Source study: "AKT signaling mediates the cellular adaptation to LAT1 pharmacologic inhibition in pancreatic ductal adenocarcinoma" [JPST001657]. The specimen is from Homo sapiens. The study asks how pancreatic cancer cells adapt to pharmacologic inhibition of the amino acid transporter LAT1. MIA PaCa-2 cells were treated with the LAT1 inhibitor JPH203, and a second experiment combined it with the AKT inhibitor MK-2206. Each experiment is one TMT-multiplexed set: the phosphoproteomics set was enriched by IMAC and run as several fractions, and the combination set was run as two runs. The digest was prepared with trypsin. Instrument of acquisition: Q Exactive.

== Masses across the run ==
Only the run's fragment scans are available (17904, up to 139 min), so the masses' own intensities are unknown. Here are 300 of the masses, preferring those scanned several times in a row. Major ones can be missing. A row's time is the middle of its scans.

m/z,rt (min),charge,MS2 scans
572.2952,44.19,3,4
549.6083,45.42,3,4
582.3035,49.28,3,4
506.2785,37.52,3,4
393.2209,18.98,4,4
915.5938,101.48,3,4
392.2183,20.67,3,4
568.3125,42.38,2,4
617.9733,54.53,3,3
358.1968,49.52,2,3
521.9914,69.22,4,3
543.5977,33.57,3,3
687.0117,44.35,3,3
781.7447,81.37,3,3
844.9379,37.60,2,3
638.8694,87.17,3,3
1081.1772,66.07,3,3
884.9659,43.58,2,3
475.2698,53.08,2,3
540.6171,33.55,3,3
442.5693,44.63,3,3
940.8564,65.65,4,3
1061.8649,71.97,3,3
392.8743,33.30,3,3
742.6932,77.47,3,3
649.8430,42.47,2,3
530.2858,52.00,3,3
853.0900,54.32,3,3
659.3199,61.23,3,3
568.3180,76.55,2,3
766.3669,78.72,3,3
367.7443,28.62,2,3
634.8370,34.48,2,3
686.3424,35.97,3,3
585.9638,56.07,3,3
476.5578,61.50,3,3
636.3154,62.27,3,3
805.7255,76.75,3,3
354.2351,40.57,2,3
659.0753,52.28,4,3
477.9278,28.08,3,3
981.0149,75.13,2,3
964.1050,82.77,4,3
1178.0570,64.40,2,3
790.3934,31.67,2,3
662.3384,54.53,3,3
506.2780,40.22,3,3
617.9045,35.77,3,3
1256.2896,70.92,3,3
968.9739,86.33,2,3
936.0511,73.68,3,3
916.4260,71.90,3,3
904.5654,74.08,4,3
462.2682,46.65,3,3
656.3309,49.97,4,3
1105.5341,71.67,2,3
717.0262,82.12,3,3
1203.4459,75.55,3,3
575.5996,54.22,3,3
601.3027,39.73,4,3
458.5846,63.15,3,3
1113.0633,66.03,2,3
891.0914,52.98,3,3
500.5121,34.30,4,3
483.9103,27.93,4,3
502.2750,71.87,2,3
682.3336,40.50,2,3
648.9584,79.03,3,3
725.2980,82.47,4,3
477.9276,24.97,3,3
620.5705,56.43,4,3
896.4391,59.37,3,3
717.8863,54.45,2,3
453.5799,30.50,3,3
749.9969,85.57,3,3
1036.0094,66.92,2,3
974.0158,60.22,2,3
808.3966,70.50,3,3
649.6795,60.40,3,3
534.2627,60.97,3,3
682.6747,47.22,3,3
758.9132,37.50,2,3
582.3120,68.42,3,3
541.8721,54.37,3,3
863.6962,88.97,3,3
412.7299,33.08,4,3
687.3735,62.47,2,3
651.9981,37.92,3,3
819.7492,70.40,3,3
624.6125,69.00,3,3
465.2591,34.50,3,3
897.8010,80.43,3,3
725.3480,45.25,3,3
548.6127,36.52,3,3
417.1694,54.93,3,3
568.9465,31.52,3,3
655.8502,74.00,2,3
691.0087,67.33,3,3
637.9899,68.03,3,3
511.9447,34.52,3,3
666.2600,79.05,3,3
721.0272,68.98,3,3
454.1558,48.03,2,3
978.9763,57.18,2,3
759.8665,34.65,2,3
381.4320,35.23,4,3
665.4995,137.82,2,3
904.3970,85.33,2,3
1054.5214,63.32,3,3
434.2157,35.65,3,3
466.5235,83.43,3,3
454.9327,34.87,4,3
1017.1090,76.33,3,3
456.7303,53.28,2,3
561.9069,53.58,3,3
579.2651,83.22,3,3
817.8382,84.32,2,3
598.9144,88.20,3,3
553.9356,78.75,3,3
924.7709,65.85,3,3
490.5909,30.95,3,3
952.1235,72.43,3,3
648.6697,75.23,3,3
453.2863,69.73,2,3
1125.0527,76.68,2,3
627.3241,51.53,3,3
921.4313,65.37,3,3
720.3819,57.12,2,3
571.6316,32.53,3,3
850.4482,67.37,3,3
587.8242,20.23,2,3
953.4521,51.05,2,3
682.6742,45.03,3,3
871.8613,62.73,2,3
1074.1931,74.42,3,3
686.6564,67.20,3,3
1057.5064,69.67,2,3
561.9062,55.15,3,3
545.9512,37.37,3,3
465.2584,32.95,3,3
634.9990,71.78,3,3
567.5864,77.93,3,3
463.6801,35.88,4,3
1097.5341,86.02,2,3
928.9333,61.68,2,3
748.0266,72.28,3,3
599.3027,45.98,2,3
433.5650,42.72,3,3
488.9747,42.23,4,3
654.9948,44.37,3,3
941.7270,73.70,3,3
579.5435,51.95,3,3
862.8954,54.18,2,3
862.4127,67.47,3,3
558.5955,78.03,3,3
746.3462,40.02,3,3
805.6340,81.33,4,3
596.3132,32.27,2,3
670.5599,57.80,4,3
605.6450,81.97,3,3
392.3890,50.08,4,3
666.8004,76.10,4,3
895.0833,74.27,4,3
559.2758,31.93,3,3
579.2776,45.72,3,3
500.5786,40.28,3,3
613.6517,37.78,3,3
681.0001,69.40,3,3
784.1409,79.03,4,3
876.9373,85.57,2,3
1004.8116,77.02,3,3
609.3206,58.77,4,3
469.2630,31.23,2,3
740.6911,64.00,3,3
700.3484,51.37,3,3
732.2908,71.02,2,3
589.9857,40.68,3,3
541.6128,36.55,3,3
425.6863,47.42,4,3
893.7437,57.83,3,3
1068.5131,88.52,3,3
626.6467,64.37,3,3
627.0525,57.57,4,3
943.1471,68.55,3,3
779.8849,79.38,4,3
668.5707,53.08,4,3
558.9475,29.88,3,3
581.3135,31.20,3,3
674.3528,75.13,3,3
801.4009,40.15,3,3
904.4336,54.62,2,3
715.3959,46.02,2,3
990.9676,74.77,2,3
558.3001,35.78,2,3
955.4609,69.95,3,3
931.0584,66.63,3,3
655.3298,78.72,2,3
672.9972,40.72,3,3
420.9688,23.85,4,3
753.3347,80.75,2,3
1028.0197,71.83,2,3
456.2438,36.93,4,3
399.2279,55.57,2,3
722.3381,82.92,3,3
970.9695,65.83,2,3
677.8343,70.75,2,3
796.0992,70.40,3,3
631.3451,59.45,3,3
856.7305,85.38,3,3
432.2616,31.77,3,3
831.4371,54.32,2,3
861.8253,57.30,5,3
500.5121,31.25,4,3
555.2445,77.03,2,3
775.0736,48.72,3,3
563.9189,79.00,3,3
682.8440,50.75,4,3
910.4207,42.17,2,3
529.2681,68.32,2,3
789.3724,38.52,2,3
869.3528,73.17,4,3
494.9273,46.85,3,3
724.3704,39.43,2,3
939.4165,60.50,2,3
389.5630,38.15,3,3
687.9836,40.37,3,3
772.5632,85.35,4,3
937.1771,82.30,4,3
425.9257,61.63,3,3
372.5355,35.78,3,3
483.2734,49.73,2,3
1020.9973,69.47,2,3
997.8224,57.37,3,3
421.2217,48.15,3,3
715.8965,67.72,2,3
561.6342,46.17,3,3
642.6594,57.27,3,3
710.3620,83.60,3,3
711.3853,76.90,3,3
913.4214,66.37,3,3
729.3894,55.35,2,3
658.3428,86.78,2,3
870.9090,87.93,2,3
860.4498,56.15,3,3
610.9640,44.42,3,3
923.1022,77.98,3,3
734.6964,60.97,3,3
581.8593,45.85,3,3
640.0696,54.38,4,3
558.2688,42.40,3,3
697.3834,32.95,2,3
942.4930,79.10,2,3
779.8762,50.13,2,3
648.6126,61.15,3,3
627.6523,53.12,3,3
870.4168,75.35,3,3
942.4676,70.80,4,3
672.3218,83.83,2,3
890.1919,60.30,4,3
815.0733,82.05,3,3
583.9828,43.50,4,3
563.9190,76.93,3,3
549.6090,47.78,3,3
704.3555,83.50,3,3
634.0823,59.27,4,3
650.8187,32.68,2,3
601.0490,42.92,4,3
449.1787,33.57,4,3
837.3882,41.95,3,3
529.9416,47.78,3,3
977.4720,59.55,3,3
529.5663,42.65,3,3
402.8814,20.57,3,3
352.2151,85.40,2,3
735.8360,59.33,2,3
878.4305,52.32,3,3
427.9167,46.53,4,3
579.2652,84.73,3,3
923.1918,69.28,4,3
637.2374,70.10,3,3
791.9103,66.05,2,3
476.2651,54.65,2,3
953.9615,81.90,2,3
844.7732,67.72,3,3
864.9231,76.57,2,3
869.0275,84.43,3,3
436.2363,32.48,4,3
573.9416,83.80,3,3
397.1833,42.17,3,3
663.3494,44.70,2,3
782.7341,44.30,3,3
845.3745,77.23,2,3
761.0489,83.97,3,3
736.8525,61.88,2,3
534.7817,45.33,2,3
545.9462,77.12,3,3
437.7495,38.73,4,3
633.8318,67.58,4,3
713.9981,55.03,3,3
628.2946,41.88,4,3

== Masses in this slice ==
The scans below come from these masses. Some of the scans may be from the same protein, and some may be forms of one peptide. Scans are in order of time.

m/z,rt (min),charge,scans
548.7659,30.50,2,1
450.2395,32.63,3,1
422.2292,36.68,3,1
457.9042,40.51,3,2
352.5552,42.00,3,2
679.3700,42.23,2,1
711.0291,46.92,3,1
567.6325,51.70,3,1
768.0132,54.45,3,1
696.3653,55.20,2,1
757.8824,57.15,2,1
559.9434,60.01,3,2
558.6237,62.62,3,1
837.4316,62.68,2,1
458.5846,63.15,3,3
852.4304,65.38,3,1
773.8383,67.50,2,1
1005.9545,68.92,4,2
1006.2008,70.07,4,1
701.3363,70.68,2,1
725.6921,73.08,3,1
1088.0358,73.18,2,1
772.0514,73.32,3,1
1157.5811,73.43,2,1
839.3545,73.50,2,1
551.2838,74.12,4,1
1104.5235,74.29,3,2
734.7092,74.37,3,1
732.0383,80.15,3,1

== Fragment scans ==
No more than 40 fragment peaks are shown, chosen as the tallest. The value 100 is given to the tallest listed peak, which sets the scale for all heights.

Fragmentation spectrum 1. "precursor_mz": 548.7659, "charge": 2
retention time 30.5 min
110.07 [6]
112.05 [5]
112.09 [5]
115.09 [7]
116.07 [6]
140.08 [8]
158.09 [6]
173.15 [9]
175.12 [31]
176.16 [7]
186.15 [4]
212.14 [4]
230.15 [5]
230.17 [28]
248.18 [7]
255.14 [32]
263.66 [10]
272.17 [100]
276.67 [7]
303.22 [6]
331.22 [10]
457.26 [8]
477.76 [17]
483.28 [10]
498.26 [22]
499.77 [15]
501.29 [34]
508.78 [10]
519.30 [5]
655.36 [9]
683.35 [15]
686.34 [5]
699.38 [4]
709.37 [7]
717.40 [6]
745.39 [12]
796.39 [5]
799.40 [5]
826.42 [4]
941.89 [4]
Matched peaks:
y1 +R	175.12
y2 +P	272.17
y4 +PE	498.26
b1 +(tmt)-T	331.22
y1-NH3	158.09
y2-NH3	255.14
b3-H3PO4	501.29
a1	303.22
precursor-H3PO4²⁺	499.77
immonium R-NH3	112.09
tag ion	230.17
Best match: (tmt)-TTS(ph)PEPR, 85%; alternatively (tmt)-TT(ph)SPEPR, 10%
Source protein: Chromosome alignment-maintaining phosphoprotein 1 (CHAMP1, Q96JM3)

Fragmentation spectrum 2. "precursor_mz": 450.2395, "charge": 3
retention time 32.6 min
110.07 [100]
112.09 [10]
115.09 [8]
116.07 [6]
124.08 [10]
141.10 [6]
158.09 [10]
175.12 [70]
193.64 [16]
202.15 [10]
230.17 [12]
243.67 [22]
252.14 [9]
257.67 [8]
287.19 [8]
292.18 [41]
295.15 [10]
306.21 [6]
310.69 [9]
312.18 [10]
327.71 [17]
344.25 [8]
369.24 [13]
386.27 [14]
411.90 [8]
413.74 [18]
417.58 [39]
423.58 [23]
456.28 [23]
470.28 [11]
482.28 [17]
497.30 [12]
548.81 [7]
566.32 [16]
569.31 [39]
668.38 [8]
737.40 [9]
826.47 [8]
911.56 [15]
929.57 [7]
Matched peaks:
y1 +R	175.12
y2 +H	312.18
y4 +GL	482.28
y5 +S	569.31
y6 +V	668.38
b1 +(tmt)-R	386.27
b1²⁺	193.64
b2²⁺ +Q	257.67
y1-NH3	158.09
y2-NH3	295.15
y7-H3PO4	737.40
b2-NH3	497.30
b3-H3PO4²⁺	292.18
b6-H3PO4	826.47
b6-H3PO4²⁺	413.74
b7-H3PO4²⁺	470.28
precursor-H3PO4³⁺	417.58
immonium H	110.07
immonium R-NH3	112.09
tag ion	230.17
Best match: (tmt)-RQS(ph)VSGLHR, 99%
Source protein: Leucine-rich repeat-containing protein 47 (LRRC47, Q8N1G4)

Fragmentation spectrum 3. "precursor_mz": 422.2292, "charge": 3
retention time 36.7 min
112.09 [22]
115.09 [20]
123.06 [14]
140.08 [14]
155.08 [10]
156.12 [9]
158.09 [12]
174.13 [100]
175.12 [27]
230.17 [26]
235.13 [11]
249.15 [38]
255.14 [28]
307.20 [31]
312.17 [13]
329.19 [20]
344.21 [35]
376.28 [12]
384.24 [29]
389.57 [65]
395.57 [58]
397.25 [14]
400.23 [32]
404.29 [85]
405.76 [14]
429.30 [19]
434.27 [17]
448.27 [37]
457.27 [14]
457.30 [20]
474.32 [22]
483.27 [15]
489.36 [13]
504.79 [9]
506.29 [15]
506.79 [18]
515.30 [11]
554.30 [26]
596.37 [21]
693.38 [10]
Matched peaks:
y1 +R	175.12
y3 +GP	329.19
y4 +A	400.23
b2 +(tmt)-GG	344.21
b3 +L	457.30
b4²⁺ +R	307.20
y1-NH3	158.09
y2-NH3	255.14
y3-NH3	312.17
y5-H3PO4	483.27
y6-H3PO4	554.30
b4-NH3	596.37
b6-H3PO4²⁺	384.24
b8-H3PO4²⁺	448.27
a3	429.30
precursor-H3PO4³⁺	389.57
GP internal	155.08
immonium R-NH3	112.09
tag ion	230.17
Best match: (tmt)-GGLRAT(ph)AGPR, 99%
Source protein: Liprin-beta-2 (PPFIBP2, Q8ND30)

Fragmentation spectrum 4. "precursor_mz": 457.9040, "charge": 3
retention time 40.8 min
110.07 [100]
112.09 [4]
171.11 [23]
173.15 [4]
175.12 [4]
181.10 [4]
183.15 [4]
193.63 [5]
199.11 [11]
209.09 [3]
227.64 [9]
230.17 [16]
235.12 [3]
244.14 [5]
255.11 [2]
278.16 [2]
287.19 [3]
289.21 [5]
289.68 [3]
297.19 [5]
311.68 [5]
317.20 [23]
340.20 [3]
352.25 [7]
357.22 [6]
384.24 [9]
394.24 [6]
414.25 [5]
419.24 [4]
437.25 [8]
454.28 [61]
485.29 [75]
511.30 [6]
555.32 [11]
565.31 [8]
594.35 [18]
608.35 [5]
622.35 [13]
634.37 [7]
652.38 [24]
Matched peaks:
y1 +R	175.12
b1 +(tmt)-S	317.20
b2 +P	414.25
b3 +A	485.29
b4 +H	622.35
b4²⁺	311.68
y2-H3PO4	244.14
y3-H3PO4	357.22
y4-H3PO4	454.28
y4-H3PO4²⁺	227.64
y5-H3PO4	555.32
y6-H3PO4	652.38
a1	289.21
a4	594.35
PT-CO internal	171.11
PT-H2O internal	181.10
PT internal	199.11
HP internal	235.12
immonium H	110.07
immonium R-NH3	112.09
tag ion	230.17
Best match: (tmt)-SPAHPTPLS(ph)R, 99%
Source protein: Metal transporter CNNM4 (CNNM4, Q6P4Q7)

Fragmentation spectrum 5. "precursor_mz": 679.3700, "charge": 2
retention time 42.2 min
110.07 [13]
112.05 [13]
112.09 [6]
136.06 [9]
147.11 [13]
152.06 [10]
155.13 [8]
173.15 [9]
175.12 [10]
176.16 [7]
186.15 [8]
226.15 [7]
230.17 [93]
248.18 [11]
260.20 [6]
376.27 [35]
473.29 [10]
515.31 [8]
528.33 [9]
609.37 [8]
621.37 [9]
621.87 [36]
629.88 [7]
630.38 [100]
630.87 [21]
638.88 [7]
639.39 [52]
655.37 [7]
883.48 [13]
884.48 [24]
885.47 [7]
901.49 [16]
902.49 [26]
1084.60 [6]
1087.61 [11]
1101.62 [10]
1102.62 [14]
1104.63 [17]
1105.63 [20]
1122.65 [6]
Matched peaks: no assignments
Best match: not identified

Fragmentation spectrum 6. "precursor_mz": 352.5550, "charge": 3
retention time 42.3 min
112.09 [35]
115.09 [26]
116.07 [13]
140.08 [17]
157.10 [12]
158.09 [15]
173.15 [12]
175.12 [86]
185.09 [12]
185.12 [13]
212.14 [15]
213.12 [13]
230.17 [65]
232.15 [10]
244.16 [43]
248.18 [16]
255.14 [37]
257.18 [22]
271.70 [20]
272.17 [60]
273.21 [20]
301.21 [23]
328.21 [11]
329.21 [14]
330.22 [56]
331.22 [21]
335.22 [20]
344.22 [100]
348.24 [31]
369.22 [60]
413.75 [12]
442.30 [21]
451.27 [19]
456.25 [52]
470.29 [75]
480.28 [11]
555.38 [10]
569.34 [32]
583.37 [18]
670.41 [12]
Matched peaks:
y1 +R	175.12
y2 +P	272.17
y3 +P	369.22
y3²⁺	185.12
y4 +S	456.25
y5 +L	569.34
b1 +(tmt)-T	331.22
b2²⁺ +R	244.16
b4²⁺ +LS	344.22
y1-NH3	158.09
y2-NH3	255.14
b2-NH3	470.29
b3-NH3	583.37
b4-NH3	670.41
b4-H2O²⁺	335.22
SP-CO internal	157.10
SP internal	185.09
immonium R-NH3	112.09
tag ion	230.17
Best match: (tmt)-TRLSPPR, 99%
Source protein: RNA-binding protein 14 (RBM14, Q96PK6)

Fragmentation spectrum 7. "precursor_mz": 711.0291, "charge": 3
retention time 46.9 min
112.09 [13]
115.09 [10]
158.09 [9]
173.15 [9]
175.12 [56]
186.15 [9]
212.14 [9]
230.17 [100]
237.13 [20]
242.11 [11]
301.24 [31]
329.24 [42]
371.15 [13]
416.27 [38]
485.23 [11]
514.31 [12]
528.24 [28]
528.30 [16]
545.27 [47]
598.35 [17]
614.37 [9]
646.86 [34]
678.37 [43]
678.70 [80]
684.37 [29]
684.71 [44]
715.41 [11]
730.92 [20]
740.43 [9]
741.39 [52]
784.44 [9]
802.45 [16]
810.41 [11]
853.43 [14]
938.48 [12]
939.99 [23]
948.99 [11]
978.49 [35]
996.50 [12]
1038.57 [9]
Matched peaks:
y1 +R	175.12
y5	545.27
y7 +PV	741.39
b1 +(tmt)-V	329.24
b2 +S	416.27
b4 +PT	614.37
b5 +T	715.41
b6 +S	802.45
b8²⁺ +PR	528.30
y1-NH3	158.09
y5-NH3	528.24
y8-H3PO4	810.41
y10-H3PO4	978.49
b6-H2O	784.44
b8-NH3	1038.57
b11-H3PO4²⁺	646.86
a1	301.24
precursor-H3PO4³⁺	678.37
PGS internal	242.11
PGSE internal	371.15
immonium R-NH3	112.09
tag ion	230.17
precursor-H3PO4³⁺ iso1	678.70
Best match: (tmt)-VSPTTSPRPAS(ph)PVPGSER, 99%
Source protein: GAS2-like protein 1 (GAS2L1, Q99501)

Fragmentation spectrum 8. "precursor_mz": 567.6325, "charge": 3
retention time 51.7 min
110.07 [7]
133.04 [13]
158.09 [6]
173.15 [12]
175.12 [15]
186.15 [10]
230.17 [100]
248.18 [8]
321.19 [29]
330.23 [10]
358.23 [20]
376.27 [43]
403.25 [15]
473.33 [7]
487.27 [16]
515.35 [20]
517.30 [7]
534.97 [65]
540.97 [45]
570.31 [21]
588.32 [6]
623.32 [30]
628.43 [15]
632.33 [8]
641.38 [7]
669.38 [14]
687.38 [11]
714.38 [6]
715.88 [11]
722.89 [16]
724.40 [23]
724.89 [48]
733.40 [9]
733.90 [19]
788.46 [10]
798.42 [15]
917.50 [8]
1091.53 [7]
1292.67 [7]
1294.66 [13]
Matched peaks:
y1 +K(tmt)	376.27
y4²⁺ +C(cam)LR	403.25
y6²⁺ +VE	517.30
b1 +(tmt)-Q	358.23
b2 +E	487.27
y2-NH3	515.35
y3-NH3	628.43
y4-NH3	788.46
y5-NH3	917.50
b3-H3PO4	570.31
b4-H3PO4	669.38
b5-H3PO4	798.42
a1	330.23
precursor-H3PO4³⁺	534.97
immonium C(cam)	133.04
tag ion	230.17
Best match: (tmt)-QET(ph)VEC(cam)LRK(tmt), 99%
Source protein: Calcium/calmodulin-dependent protein kinase type II subunit gamma (CAMK2G, Q13555)

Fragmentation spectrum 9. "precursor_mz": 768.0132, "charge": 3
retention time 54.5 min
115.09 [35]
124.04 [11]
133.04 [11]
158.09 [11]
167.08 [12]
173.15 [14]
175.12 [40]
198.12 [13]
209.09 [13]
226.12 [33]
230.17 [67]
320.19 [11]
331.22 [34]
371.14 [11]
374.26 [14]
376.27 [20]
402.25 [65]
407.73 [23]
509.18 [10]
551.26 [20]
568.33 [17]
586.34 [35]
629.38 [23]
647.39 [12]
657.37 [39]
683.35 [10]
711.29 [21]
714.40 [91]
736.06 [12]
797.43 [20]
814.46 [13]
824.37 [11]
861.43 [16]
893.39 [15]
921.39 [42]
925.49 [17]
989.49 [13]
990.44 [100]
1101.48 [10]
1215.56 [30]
Matched peaks:
y1 +R	175.12
y5	551.26
y6 +C(cam)	711.29
y7 +L	824.37
b1 +(tmt)-T	331.22
b2 +A	402.25
b4 +PS	586.34
b5 +A	657.37
b6 +G	714.40
b7 +M(ox)	861.43
b8 +Q	989.49
y1-NH3	158.09
y8-H3PO4	893.39
y9-H3PO4	990.44
y11-H3PO4	1215.56
b4-H2O	568.33
b7-CH4SO	797.43
b8-CH4SO	925.49
a2	374.26
a5	629.38
QP-CO internal	198.12
QP internal	226.12
immonium C(cam)	133.04
tag ion	230.17
Best match: (tmt)-TAPSAGM(ox)QPQPS(ph)LC(cam)SSAMR, 99%
Source protein: Calcium/calmodulin-dependent protein kinase type II subunit gamma (CAMK2G, Q13555)

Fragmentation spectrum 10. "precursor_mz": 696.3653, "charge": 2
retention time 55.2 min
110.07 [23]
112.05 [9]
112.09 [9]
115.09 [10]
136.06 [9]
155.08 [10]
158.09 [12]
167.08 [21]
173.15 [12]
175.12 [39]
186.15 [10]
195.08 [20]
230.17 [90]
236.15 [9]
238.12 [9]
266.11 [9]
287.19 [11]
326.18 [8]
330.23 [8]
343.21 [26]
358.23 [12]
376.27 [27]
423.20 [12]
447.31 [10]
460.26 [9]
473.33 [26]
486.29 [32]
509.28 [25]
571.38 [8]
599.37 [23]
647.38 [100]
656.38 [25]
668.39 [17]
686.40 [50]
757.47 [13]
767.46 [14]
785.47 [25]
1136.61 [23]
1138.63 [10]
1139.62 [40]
Matched peaks:
y1 +R	175.12
y3 +PA	343.21
b1 +(tmt)-G	287.19
b2 +A	358.23
b3 +Q	486.29
b4 +L	599.37
b5 +S	686.40
b6 +V	785.47
y1-NH3	158.09
y3-NH3	326.18
y5-H3PO4	509.28
b5-H2O	668.39
b6-H2O	767.46
a2	330.23
a4	571.38
a6	757.47
precursor-H3PO4²⁺	647.38
immonium R-NH3	112.09
tag ion	230.17
Best match: (tmt)-GAQLSVPS(ph)PAR, 99%
Source protein: GAS2-like protein 1 (GAS2L1, Q99501)

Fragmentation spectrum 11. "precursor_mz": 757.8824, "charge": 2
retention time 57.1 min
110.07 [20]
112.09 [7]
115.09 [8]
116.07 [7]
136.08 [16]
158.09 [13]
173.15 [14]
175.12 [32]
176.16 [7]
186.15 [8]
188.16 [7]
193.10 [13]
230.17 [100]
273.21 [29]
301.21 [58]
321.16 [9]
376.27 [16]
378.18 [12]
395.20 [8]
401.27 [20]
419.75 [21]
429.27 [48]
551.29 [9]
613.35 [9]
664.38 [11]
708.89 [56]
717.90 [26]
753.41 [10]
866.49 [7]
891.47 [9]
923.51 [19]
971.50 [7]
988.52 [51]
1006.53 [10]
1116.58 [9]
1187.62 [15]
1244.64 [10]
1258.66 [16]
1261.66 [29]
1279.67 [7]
Matched peaks:
y1 +R	175.12
y3 +GY	395.20
y5 +GV	551.29
y6 +L	664.38
b1 +(tmt)-A	301.21
b2 +Q	429.27
b4 +PS	613.35
y1-NH3	158.09
y2-NH3	321.16
y3-NH3	378.18
y9-H3PO4	891.47
y10-H3PO4	988.52
y11-H3PO4	1116.58
b6-H3PO4	753.41
b7-H3PO4	866.49
b8-H3PO4	923.51
a1	273.21
a2	401.27
precursor-H3PO4²⁺	708.89
immonium R-NH3	112.09
immonium Y	136.08
tag ion	230.17
Best match: (tmt)-AQPSAS(ph)LGVGYR, 95%
Source protein: RNA-binding protein 14 (RBM14, Q96PK6)

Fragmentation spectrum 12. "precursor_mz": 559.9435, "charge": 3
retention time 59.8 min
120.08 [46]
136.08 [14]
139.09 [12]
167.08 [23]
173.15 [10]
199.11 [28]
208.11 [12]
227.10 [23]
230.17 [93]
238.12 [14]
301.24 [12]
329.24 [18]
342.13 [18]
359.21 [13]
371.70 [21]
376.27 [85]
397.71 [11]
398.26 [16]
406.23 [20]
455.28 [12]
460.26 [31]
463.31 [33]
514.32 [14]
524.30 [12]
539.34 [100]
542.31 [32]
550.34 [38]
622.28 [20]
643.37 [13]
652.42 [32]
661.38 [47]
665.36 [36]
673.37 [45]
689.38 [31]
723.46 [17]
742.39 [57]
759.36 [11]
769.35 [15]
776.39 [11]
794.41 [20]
Matched peaks:
y1 +K(tmt)	376.27
y2 +S	463.31
y3 +S	550.34
y4 +D	665.36
y5 +E	794.41
b1 +(tmt)-V	329.24
y5-H2O	776.39
b2-H3PO4	398.26
b3-H3PO4	455.28
b4-H3PO4	542.31
b4-H2O	622.28
b5-H3PO4	689.38
b5-H2O	769.35
a1	301.24
PED internal	342.13
immonium F	120.08
tag ion	230.17
Best match: (tmt)-VS(ph)GSFPEDSSK(tmt), 99%
Source protein: Syntaxin-7 (STX7, O15400)

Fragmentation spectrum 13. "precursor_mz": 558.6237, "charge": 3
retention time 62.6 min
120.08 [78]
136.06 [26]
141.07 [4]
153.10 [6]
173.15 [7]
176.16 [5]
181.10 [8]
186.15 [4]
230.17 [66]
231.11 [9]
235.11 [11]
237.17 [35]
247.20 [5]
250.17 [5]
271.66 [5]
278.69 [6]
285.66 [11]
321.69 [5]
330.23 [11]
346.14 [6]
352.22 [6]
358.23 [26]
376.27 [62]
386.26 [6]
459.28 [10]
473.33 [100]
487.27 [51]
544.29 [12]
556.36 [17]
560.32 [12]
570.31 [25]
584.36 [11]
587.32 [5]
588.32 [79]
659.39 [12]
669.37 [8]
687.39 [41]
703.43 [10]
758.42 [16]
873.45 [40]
Matched peaks:
y1 +K(tmt)	376.27
y2 +P	473.33
y2²⁺	237.17
b1 +(tmt)-Q	358.23
b2 +E	487.27
b3 +T	588.32
b4 +V	687.39
b5 +A	758.42
b6 +D	873.45
y3-H3PO4	556.36
y3-H3PO4²⁺	278.69
y4-H3PO4	703.43
y4-H3PO4²⁺	352.22
b3-H2O	570.31
b4-H2O	669.37
a1	330.23
a2	459.28
a3	560.32
a4	659.39
immonium F	120.08
tag ion	230.17
Best match: (tmt)-QETVADFT(ph)PK(tmt), 99%
Source protein: Pre-mRNA-processing factor 40 homolog A (PRPF40A, O75400)

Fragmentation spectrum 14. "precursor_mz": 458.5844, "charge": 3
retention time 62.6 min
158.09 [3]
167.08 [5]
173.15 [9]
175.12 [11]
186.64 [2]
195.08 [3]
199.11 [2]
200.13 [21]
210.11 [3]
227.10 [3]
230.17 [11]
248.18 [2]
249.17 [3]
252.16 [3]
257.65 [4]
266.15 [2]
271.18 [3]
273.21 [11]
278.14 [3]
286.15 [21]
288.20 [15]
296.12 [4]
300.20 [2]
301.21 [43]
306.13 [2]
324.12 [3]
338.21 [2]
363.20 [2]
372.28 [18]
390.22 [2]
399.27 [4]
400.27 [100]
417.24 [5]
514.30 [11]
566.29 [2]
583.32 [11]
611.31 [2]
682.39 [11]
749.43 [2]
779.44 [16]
Matched peaks:
y1 +R	175.12
y2 +L	288.20
y3 +E	417.24
y4 +P	514.30
y4²⁺	257.65
b1 +(tmt)-A	301.21
b2 +V	400.27
y1-NH3	158.09
y2-NH3	271.18
y5-H3PO4	583.32
y6-H3PO4	682.39
y7-H3PO4	779.44
y7-H3PO4²⁺	390.22
a1	273.21
a2	372.28
PE-CO internal	199.11
PE internal	227.10
tag ion	230.17
Best match: (tmt)-AVPPVS(ph)PELR, 99%
Source protein: Chromosome alignment-maintaining phosphoprotein 1 (CHAMP1, Q96JM3)

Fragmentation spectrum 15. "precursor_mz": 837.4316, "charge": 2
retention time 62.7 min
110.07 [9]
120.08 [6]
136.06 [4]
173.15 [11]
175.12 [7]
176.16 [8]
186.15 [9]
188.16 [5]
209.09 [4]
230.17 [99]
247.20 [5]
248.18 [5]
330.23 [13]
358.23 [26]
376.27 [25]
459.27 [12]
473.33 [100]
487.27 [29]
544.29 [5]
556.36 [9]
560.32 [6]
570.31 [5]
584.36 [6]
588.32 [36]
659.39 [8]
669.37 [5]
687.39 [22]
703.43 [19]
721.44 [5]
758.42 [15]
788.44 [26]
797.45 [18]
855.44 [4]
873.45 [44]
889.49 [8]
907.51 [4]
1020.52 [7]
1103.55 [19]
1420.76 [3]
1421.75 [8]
Same neutral mass as scan 13, in a different charge state and at about the same time. Shared peaks include that scan's b1, b2, b3, b4, b5, b6, y1 and y2.
Matched peaks:
y1 +K(tmt)	376.27
y2 +P	473.33
b1 +(tmt)-Q	358.23
b2 +E	487.27
b3 +T	588.32
b4 +V	687.39
b5 +A	758.42
b6 +D	873.45
b7 +F	1020.52
y3-H3PO4	556.36
y4-H3PO4	703.43
y6-H3PO4	889.49
b3-H2O	570.31
b4-H2O	669.37
b6-H2O	855.44
b8-H3PO4	1103.55
a1	330.23
a2	459.27
a3	560.32
a4	659.39
precursor-H3PO4²⁺	788.44
immonium F	120.08
tag ion	230.17
Best match: (tmt)-QETVADFT(ph)PK(tmt), 99%
Source protein: Pre-mRNA-processing factor 40 homolog A (PRPF40A, O75400)

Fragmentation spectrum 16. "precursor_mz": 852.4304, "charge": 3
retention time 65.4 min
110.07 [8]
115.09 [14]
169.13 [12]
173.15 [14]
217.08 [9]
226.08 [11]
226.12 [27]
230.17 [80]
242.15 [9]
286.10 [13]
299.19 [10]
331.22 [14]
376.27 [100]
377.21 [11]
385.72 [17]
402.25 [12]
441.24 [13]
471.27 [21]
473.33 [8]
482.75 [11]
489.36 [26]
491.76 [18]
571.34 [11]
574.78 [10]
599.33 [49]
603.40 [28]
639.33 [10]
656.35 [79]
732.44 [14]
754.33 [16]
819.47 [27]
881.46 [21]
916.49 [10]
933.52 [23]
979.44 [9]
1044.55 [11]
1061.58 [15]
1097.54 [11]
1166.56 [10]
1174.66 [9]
Matched peaks:
y1 +K(tmt)	376.27
y2 +I	489.36
y3 +N	603.40
y4 +E	732.44
y5 +S	819.47
y6 +N	933.52
y7 +Q	1061.58
y8 +I	1174.66
b1 +(tmt)-T	331.22
b2 +A	402.25
b5 +S(ph)QG	754.33
b7 +PQ	979.44
y6-NH3	916.49
y7-NH3	1044.55
b3-H3PO4	471.27
b4-H3PO4	599.33
b5-H3PO4	656.35
b7-H3PO4	881.46
b9-H3PO4	1097.54
TD internal	217.08
PQ internal	226.12
IQ internal	242.15
tag ion	230.17
Best match: (tmt)-TAS(ph)QGPQTDSVIQNSENIK(tmt), 99%
Source protein: Rho guanine nucleotide exchange factor 12 (ARHGEF12, Q9NZN5)

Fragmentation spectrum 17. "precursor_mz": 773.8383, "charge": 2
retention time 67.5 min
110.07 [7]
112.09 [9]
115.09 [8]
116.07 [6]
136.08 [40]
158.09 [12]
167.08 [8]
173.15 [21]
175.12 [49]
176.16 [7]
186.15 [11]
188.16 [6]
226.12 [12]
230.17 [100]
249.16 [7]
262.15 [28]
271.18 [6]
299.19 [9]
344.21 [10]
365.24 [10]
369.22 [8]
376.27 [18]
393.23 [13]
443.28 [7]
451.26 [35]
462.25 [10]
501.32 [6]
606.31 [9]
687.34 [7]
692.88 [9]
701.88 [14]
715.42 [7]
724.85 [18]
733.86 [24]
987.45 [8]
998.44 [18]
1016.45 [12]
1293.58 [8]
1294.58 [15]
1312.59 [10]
Matched peaks:
y1 +R	175.12
y3 +YL	451.26
y8	987.45
b1 +(tmt)-Y	393.23
y1-NH3	158.09
y2-NH3	271.18
b2-H3PO4	462.25
b4-H3PO4	606.31
b7-H3PO4	998.44
a1	365.24
precursor-H3PO4²⁺	724.85
immonium R-NH3	112.09
immonium Y	136.08
tag ion	230.17
Best match: (tmt)-YS(ph)GSYNDYLR, 85%; alternatively something unlisted, 15%
Source protein: RNA-binding protein 14 (RBM14, Q96PK6)

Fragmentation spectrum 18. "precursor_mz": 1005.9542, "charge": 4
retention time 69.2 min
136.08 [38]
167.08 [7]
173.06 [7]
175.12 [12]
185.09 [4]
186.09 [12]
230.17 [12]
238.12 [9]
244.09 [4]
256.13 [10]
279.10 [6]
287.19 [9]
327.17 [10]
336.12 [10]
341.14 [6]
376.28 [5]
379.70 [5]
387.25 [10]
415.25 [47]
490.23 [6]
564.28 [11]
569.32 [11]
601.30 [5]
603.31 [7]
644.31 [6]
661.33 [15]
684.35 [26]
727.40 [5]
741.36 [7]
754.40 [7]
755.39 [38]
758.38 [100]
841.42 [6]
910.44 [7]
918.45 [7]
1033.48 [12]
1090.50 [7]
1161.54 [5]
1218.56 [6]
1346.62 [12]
Matched peaks:
y1 +R	175.12
y4 +PYE	564.28
y5 +P	661.33
y6 +P	758.38
y6²⁺	379.70
b1 +(tmt)-G	287.19
b2 +Q	415.25
b4 +PG	569.32
b5 +N(deam)	684.35
b6 +A	755.39
b7 +Y	918.45
b8 +D	1033.48
b9 +G	1090.50
b10 +A	1161.54
b11 +G	1218.56
b12 +Q	1346.62
y5-NH3	644.31
y6-NH3	741.36
y7-H2O	841.42
a2	387.25
a6	727.40
PS-H2O internal	167.08
GN(deam) internal	173.06
PS internal	185.09
GQ internal	186.09
PSA-H2O internal	238.12
GN(deam)A internal	244.09
PSA internal	256.13
YD internal	279.10
PSAA internal	327.17
YDG internal	336.12
PGN(deam)A internal	341.14
immonium Y	136.08
tag ion	230.17
Best match: (tmt)-GQPGN(deam)AYDGAGQPSAAY(ph)LSM(ox)SQGAVANANSTPPPYER, 90%
Source protein: RNA-binding protein 14 (RBM14, Q96PK6)

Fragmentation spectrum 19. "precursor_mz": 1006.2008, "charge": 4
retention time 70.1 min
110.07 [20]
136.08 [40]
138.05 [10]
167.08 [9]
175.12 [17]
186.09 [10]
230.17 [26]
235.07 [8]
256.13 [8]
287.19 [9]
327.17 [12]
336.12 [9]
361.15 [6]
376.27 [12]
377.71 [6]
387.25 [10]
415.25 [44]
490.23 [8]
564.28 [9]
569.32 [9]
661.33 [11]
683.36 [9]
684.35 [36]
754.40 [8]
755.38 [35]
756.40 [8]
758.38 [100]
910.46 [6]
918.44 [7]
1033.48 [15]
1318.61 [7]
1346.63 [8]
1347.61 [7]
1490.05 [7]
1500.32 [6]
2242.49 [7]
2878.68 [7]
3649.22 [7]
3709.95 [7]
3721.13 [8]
Matched peaks:
y1 +R	175.12
y4 +PYE	564.28
y5 +P	661.33
y6 +P	758.38
b1 +(tmt)-G	287.19
b2 +Q	415.25
b4 +PG	569.32
b5 +N	683.36
b6 +A	754.40
a2	387.25
NA internal	186.09
SM(ox) internal	235.07
PSA internal	256.13
PSAA internal	327.17
PSAAY internal	490.23
immonium Y	136.08
tag ion	230.17
Best match: (tmt)-GQPGNAY(ph)DGAGQPSAAYLSM(ox)SQGAVANANSTPPPYER picked at isotope +2, 20%; alternatively (tmt)-GQPGNAYDGAGQPSAAYLSM(ox)SQGAVANANST(ph)PPPYER picked at isotope +2, 15%; alternatively (tmt)-GQPGN(deam)AY(ph)DGAGQPSAAYLSM(ox)SQGAVANANSTPPPYER picked at isotope +1, 10%; alternatively (tmt)-GQPGNAY(ph)DGAGQPSAAYLSM(ox)SQGAVAN(deam)ANSTPPPYER picked at isotope +1, 10%; alternatively something unlisted, 45%
Source protein: RNA-binding protein 14 (RBM14, Q96PK6), if the peptide is right

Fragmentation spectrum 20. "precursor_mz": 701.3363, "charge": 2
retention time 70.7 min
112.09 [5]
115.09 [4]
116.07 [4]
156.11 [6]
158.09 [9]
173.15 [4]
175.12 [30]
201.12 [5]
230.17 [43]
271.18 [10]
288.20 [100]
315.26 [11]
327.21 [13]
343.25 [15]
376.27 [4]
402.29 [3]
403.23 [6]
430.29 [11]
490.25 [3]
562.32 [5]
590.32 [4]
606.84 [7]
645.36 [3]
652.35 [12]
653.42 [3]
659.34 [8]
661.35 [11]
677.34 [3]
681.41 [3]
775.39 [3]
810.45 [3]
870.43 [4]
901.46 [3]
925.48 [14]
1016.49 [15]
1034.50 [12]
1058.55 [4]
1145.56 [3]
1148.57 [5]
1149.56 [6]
Matched peaks:
y1 +R	175.12
y2 +L	288.20
y3 +D	403.23
y5 +LE	645.36
b1 +(tmt)-L	343.25
b2 +S	430.29
b3 +C(cam)	590.32
y1-NH3	158.09
y2-NH3	271.18
b4-H3PO4	659.34
b6-H3PO4	901.46
b7-H3PO4	1016.49
a1	315.26
a2	402.29
a3	562.32
precursor-H3PO4²⁺	652.35
immonium R-NH3	112.09
tag ion	230.17
Best match: (tmt)-LSC(cam)S(ph)LEDLR, 99%
Source protein: Liprin-beta-2 (PPFIBP2, Q8ND30)

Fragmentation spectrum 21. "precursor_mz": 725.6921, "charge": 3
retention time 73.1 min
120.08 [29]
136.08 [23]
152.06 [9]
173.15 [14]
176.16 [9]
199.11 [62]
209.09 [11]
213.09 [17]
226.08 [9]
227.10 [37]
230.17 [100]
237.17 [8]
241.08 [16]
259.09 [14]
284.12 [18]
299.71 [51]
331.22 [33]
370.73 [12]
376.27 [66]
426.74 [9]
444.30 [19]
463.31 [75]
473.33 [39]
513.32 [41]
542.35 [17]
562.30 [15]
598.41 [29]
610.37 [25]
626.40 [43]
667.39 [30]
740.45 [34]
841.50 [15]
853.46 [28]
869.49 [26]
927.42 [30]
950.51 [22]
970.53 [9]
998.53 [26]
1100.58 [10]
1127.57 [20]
Matched peaks:
y1 +K(tmt)	376.27
y2 +S	463.31
y3 +F	610.37
y4 +G	667.39
y6 +EG	853.46
y7 +P	950.51
b1 +(tmt)-T	331.22
b2 +L	444.30
b3-H3PO4	513.32
b4-H3PO4	626.40
b5-H3PO4	740.45
b6-H3PO4	869.49
b7-H3PO4	998.53
b8-H3PO4	1127.57
EP-CO internal	199.11
EP-H2O internal	209.09
EP internal	227.10
EE-H2O internal	241.08
EE internal	259.09
PEG internal	284.12
immonium F	120.08
tag ion	230.17
Best match: (tmt)-TLS(ph)INEEEPEGGFSK(tmt), 99%
Source protein: Liprin-beta-2 (PPFIBP2, Q8ND30)

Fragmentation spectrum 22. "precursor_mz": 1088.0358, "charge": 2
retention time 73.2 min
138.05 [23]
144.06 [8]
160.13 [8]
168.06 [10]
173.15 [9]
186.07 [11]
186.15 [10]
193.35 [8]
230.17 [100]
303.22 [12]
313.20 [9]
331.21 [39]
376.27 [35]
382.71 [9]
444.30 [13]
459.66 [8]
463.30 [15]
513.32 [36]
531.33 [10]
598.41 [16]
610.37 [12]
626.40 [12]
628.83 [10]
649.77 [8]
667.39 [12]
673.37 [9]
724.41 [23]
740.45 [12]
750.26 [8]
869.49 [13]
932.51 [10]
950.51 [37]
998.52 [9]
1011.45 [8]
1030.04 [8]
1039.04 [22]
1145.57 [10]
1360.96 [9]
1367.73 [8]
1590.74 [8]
The same neutral mass as scan 21, at another charge and at about the same time. Recurring here: that scan's b1, b2, y1, y2, y3, y4 and y7.
Matched peaks:
y1 +K(tmt)	376.27
y2 +S	463.30
y3 +F	610.37
y4 +G	667.39
y5 +G	724.41
y7 +PE	950.51
b1 +(tmt)-T	331.21
b2 +L	444.30
b3-H3PO4	513.32
b4-H3PO4	626.40
b5-H3PO4	740.45
b6-H3PO4	869.49
b7-H3PO4	998.52
a1	303.22
precursor-H3PO4²⁺	1039.04
tag ion	230.17
Best match: (tmt)-TLS(ph)INEEEPEGGFSK(tmt), 99%
Source protein: Liprin-beta-2 (PPFIBP2, Q8ND30)

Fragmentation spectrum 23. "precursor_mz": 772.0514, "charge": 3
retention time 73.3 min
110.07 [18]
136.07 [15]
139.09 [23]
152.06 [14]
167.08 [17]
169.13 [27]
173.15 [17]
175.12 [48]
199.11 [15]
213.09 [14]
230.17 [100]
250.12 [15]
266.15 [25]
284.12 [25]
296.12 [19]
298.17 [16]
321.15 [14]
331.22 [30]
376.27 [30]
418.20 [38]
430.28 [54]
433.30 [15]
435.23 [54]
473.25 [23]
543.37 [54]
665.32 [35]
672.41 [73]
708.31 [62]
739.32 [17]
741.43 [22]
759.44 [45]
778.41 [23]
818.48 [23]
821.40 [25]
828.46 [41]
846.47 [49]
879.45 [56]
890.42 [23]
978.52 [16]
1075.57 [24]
Matched peaks:
y1 +R	175.12
y3 +PY	435.23
y5 +TE	665.32
y6 +I	778.41
y7 +T	879.45
y8 +V	978.52
y9 +P	1075.57
b1 +(tmt)-T	331.22
b2 +V	430.28
b3 +I	543.37
b4 +E	672.41
b5 +S	759.44
b6 +S	846.47
y2-NH3	321.15
y3-NH3	418.20
b5-H2O	741.43
b6-H2O	828.46
a6	818.48
PVT internal	298.17
immonium Y	136.07
tag ion	230.17
Best match: (tmt)-TVIESSPES(ph)PVTITEPYR, 98%
Source protein: Gem-associated protein 5 (GEMIN5, Q8TEQ6)

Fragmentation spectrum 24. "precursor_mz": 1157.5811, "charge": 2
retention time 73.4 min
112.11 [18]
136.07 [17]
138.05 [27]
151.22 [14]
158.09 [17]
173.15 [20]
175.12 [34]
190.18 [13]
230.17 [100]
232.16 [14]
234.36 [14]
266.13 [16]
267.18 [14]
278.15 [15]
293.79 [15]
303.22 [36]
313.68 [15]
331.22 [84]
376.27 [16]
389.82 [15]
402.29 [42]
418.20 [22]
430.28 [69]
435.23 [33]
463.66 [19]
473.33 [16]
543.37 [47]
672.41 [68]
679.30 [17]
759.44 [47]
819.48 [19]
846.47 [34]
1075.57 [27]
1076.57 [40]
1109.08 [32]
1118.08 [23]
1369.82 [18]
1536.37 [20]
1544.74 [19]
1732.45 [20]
Same neutral mass as scan 23, at another charge and at about the same time. Shared peaks include that scan's b2, b3, b4, b5, b6, y1, y3 and y9.
Matched peaks:
y1 +R	175.12
y3 +PY	435.23
y9	1075.57
b1 +(tmt)-T	331.22
b2 +V	430.28
b3 +I	543.37
b4 +E	672.41
b5 +S	759.44
b6 +S	846.47
y1-NH3	158.09
y3-NH3	418.20
y14-H3PO4	1544.74
a1	303.22
a2	402.29
immonium Y	136.07
tag ion	230.17
Best match: (tmt)-TVIESSPES(ph)PVTITEPYR, 85%; alternatively something unlisted, 15%
Source protein: Gem-associated protein 5 (GEMIN5, Q8TEQ6)

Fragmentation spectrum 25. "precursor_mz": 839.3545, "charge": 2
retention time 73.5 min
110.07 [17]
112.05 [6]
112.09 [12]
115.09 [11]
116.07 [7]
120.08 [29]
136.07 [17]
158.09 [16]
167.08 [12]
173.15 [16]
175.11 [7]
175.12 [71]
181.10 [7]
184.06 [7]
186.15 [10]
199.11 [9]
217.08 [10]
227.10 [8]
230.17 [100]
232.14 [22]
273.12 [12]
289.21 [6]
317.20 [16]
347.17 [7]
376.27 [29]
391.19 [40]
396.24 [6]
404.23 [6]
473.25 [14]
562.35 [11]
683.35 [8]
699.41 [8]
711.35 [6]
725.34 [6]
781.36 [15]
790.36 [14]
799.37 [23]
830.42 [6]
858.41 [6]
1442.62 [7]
Matched peaks:
y1 +R	175.12
y3 +TD	391.19
b1 +(tmt)-S	317.20
b2 +S	404.23
b5 +SGY	711.35
b6 +F	858.41
y1-NH3	158.09
y2-NH3	273.12
b3-H2O	473.25
a1	289.21
a5	683.35
a6	830.42
precursor-H3PO4²⁺	790.36
immonium R-NH3	112.09
immonium F	120.08
immonium Y	136.07
tag ion	230.17
Best match: (tmt)-SSSGYFS(ph)FDTDR, 98%
Source protein: Bcl-2-like protein 11 (BCL2L11, O43521)

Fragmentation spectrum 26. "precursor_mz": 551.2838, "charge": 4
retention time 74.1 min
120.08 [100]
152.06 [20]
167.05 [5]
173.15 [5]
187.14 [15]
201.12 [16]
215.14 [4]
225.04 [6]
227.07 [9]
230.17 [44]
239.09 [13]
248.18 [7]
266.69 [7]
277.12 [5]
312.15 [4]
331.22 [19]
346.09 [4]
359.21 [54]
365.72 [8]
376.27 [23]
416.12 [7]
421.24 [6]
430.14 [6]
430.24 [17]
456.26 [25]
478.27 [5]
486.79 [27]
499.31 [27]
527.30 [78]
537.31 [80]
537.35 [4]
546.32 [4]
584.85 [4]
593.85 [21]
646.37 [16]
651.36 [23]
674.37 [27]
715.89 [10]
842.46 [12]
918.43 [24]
Matched peaks:
y1 +K(tmt)	376.27
y2²⁺ +R	266.69
y3²⁺ +E	331.22
b1 +(tmt)-E	359.21
b2 +P	456.26
b3 +A	527.30
b4 +F	674.37
b6 +ED	918.43
y4-H3PO4²⁺	365.72
y5-H3PO4²⁺	430.24
y6-H3PO4²⁺	486.79
y7-H3PO4²⁺	537.31
y8-H3PO4²⁺	593.85
y9-H3PO4²⁺	651.36
y10-H3PO4²⁺	715.89
a3	499.31
a4	646.37
IT-CO internal	187.14
IT internal	215.14
FE internal	277.12
immonium F	120.08
tag ion	230.17
Best match: (tmt)-EPAFEDITLES(ph)ERK(tmt), 99%
Source protein: Pre-mRNA-processing factor 40 homolog A (PRPF40A, O75400)

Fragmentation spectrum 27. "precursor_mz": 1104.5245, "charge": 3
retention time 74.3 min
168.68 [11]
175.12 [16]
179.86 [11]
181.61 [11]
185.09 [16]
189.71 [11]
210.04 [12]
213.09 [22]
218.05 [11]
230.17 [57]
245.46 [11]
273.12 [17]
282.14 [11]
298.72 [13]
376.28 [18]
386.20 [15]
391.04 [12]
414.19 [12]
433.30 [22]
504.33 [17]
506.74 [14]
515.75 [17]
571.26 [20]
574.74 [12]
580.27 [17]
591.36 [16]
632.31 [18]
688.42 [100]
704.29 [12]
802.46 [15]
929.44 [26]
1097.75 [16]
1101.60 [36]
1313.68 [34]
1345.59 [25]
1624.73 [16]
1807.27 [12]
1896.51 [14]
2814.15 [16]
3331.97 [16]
Matched peaks:
y1 +K(tmt)	376.28
y2 +G	433.30
y3 +A	504.33
y4 +S	591.36
y5 +P	688.42
y6 +N	802.46
y9 +PTT	1101.60
y11 +PD	1313.68
b4	632.31
b7-H3PO4	929.44
b11-H3PO4	1345.59
PS internal	185.09
PD internal	213.09
SGQ internal	273.12
SGQL internal	386.20
PTTN internal	414.19
tag ion	230.17
Best match: (tmt)-EEGSLS(ph)DTEADAVSGQLPDPTTNPSAGK(tmt), 75%; alternatively (tmt)-EEGSLSDT(ph)EADAVSGQLPDPTTNPSAGK(tmt), 10%; alternatively something unlisted, 15%
Source protein: Leucine-rich repeat-containing protein 47 (LRRC47, Q8N1G4)

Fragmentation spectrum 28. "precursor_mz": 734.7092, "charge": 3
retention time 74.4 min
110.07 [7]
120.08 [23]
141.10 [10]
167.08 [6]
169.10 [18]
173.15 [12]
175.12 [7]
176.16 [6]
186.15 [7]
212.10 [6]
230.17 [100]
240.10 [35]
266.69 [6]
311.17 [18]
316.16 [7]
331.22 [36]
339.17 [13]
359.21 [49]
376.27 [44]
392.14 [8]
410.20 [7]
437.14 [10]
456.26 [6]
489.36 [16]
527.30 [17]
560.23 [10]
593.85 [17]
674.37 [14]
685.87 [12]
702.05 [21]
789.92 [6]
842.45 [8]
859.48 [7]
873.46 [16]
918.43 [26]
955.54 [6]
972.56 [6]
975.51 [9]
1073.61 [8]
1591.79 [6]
The same neutral mass as scan 26, at another charge and at about the same time. Shared peaks include scan 26's b1, b2, b3, b4, b6, y1 and y2²⁺.
Matched peaks:
y1 +K(tmt)	376.27
y2²⁺ +R	266.69
b1 +(tmt)-E	359.21
b2 +P	456.26
b3 +A	527.30
b4 +F	674.37
b6 +ED	918.43
y5-H3PO4	859.48
y6-H3PO4	972.56
y7-H3PO4	1073.61
y8-H3PO4²⁺	593.85
y13-H3PO4²⁺	873.46
precursor-H3PO4³⁺	702.05
PA-CO internal	141.10
PA internal	169.10
PAF internal	316.16
FED internal	392.14
PAFED internal	560.23
immonium F	120.08
tag ion	230.17
Best match: (tmt)-EPAFEDITLES(ph)ERK(tmt), 95%
Source protein: Pre-mRNA-processing factor 40 homolog A (PRPF40A, O75400)

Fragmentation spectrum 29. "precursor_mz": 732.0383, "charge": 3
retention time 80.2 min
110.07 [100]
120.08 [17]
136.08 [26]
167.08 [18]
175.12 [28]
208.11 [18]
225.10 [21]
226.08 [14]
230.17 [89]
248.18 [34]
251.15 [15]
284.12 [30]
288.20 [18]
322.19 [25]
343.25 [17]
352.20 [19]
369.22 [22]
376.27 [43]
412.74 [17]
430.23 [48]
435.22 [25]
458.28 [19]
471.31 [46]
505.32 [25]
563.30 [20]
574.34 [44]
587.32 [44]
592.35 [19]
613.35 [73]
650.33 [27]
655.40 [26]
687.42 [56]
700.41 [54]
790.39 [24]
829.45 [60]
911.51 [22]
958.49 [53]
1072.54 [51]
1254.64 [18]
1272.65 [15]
Matched peaks:
y1 +K(tmt)	376.27
y2 +E	505.32
b2 +(tmt)-VE	458.28
b3 +E	587.32
b4 +L	700.41
b5 +E	829.45
b6 +E	958.49
b7 +N	1072.54
b9 +IS	1272.65
y3-H3PO4	574.34
y4-H3PO4	687.42
y5-H3PO4²⁺	412.74
y6-H3PO4	911.51
b9-H2O	1254.64
SH internal	225.10
HL internal	251.15
immonium H	110.07
tag ion	230.17
Best match: (tmt)-VEELEENISHLS(ph)EK(tmt), 99%
Source protein: Formin-like protein 2 (FMNL2, Q96PY5)

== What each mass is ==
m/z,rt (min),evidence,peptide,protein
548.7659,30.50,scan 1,(tmt)-TTS(ph)PEPR (site uncertain),CHAMP1
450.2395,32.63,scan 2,(tmt)-RQS(ph)VSGLHR,LRRC47
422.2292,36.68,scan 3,(tmt)-GGLRAT(ph)AGPR,PPFIBP2
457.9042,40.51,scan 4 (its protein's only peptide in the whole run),(tmt)-SPAHPTPLS(ph)R,CNNM4 (rests on one peptide)
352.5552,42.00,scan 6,(tmt)-TRLSPPR,RBM14
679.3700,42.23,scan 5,no label,-
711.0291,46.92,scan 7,(tmt)-VSPTTSPRPAS(ph)PVPGSER,GAS2L1
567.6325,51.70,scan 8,(tmt)-QET(ph)VEC(cam)LRK(tmt),CAMK2G
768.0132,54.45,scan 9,(tmt)-TAPSAGM(ox)QPQPS(ph)LC(cam)SSAMR,CAMK2G
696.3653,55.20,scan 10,(tmt)-GAQLSVPS(ph)PAR,GAS2L1
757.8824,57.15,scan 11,(tmt)-AQPSAS(ph)LGVGYR,RBM14
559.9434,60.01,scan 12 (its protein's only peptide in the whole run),(tmt)-VS(ph)GSFPEDSSK(tmt),STX7 (rests on one peptide)
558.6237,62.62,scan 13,(tmt)-QETVADFT(ph)PK(tmt),PRPF40A
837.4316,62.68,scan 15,(tmt)-QETVADFT(ph)PK(tmt),PRPF40A
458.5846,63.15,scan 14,(tmt)-AVPPVS(ph)PELR,CHAMP1
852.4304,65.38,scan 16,(tmt)-TAS(ph)QGPQTDSVIQNSENIK(tmt),ARHGEF12
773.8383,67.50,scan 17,(tmt)-YS(ph)GSYNDYLR,RBM14
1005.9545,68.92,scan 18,(tmt)-GQPGN(deam)AYDGAGQPSAAY(ph)LSM(ox)SQGAVANANSTPPPYER,RBM14
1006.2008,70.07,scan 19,(tmt)-GQPGNAY(ph)DGAGQPSAAYLSM(ox)SQGAVANANSTPPPYER picked at isotope +2 (only a guess),"RBM14, if the peptide is right"
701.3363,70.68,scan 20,(tmt)-LSC(cam)S(ph)LEDLR,PPFIBP2
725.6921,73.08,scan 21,(tmt)-TLS(ph)INEEEPEGGFSK(tmt),PPFIBP2
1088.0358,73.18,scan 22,(tmt)-TLS(ph)INEEEPEGGFSK(tmt),PPFIBP2
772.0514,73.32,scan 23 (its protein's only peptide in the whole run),(tmt)-TVIESSPES(ph)PVTITEPYR,GEMIN5 (rests on one peptide)
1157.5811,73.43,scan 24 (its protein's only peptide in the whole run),(tmt)-TVIESSPES(ph)PVTITEPYR,GEMIN5 (rests on one peptide)
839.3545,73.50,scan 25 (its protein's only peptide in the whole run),(tmt)-SSSGYFS(ph)FDTDR,BCL2L11 (rests on one peptide)
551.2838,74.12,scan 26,(tmt)-EPAFEDITLES(ph)ERK(tmt),PRPF40A
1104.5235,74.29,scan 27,(tmt)-EEGSLS(ph)DTEADAVSGQLPDPTTNPSAGK(tmt) (site uncertain),LRRC47
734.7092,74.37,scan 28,(tmt)-EPAFEDITLES(ph)ERK(tmt),PRPF40A
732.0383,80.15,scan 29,(tmt)-VEELEENISHLS(ph)EK(tmt),FMNL2

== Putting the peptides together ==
- Scans 1 and 14: 2 peptides of Chromosome alignment-maintaining phosphoprotein 1 (CHAMP1, Q96JM3). These scans cover residues 273-279 and 411-420 of its 812 residues.
- Scans 2 and 27: 2 peptides of Leucine-rich repeat-containing protein 47 (LRRC47, Q8N1G4). These scans cover residues 429-437 and 515-542 of its 583 residues.
- Scans 3, 20, 21 and 22: 3 peptides of Liprin-beta-2 (PPFIBP2, Q8ND30). These scans cover residues 327-341, 384-392 and 528-537 of its 876 residues.
- Scans 6, 11, 17 and 18: 4 peptides of RNA-binding protein 14 (RBM14, Q96PK6). These scans cover residues 251-262, 542-585 and 648-657 of its 669 residues. Scan 19 may belong here too.
- Scans 7 and 10: 2 peptides of GAS2-like protein 1 (GAS2L1, Q99501). These scans cover residues 296-313 and 422-432 of its 681 residues.
- Scans 8 and 9: 2 peptides of Calcium/calmodulin-dependent protein kinase type II subunit gamma (CAMK2G, Q13555). These scans cover residues 285-293 and 408-426 of its 558 residues.
- Scans 13, 15, 26 and 28: 2 peptides of Pre-mRNA-processing factor 40 homolog A (PRPF40A, O75400). These scans cover residues 366-375 and 777-790 of its 957 residues.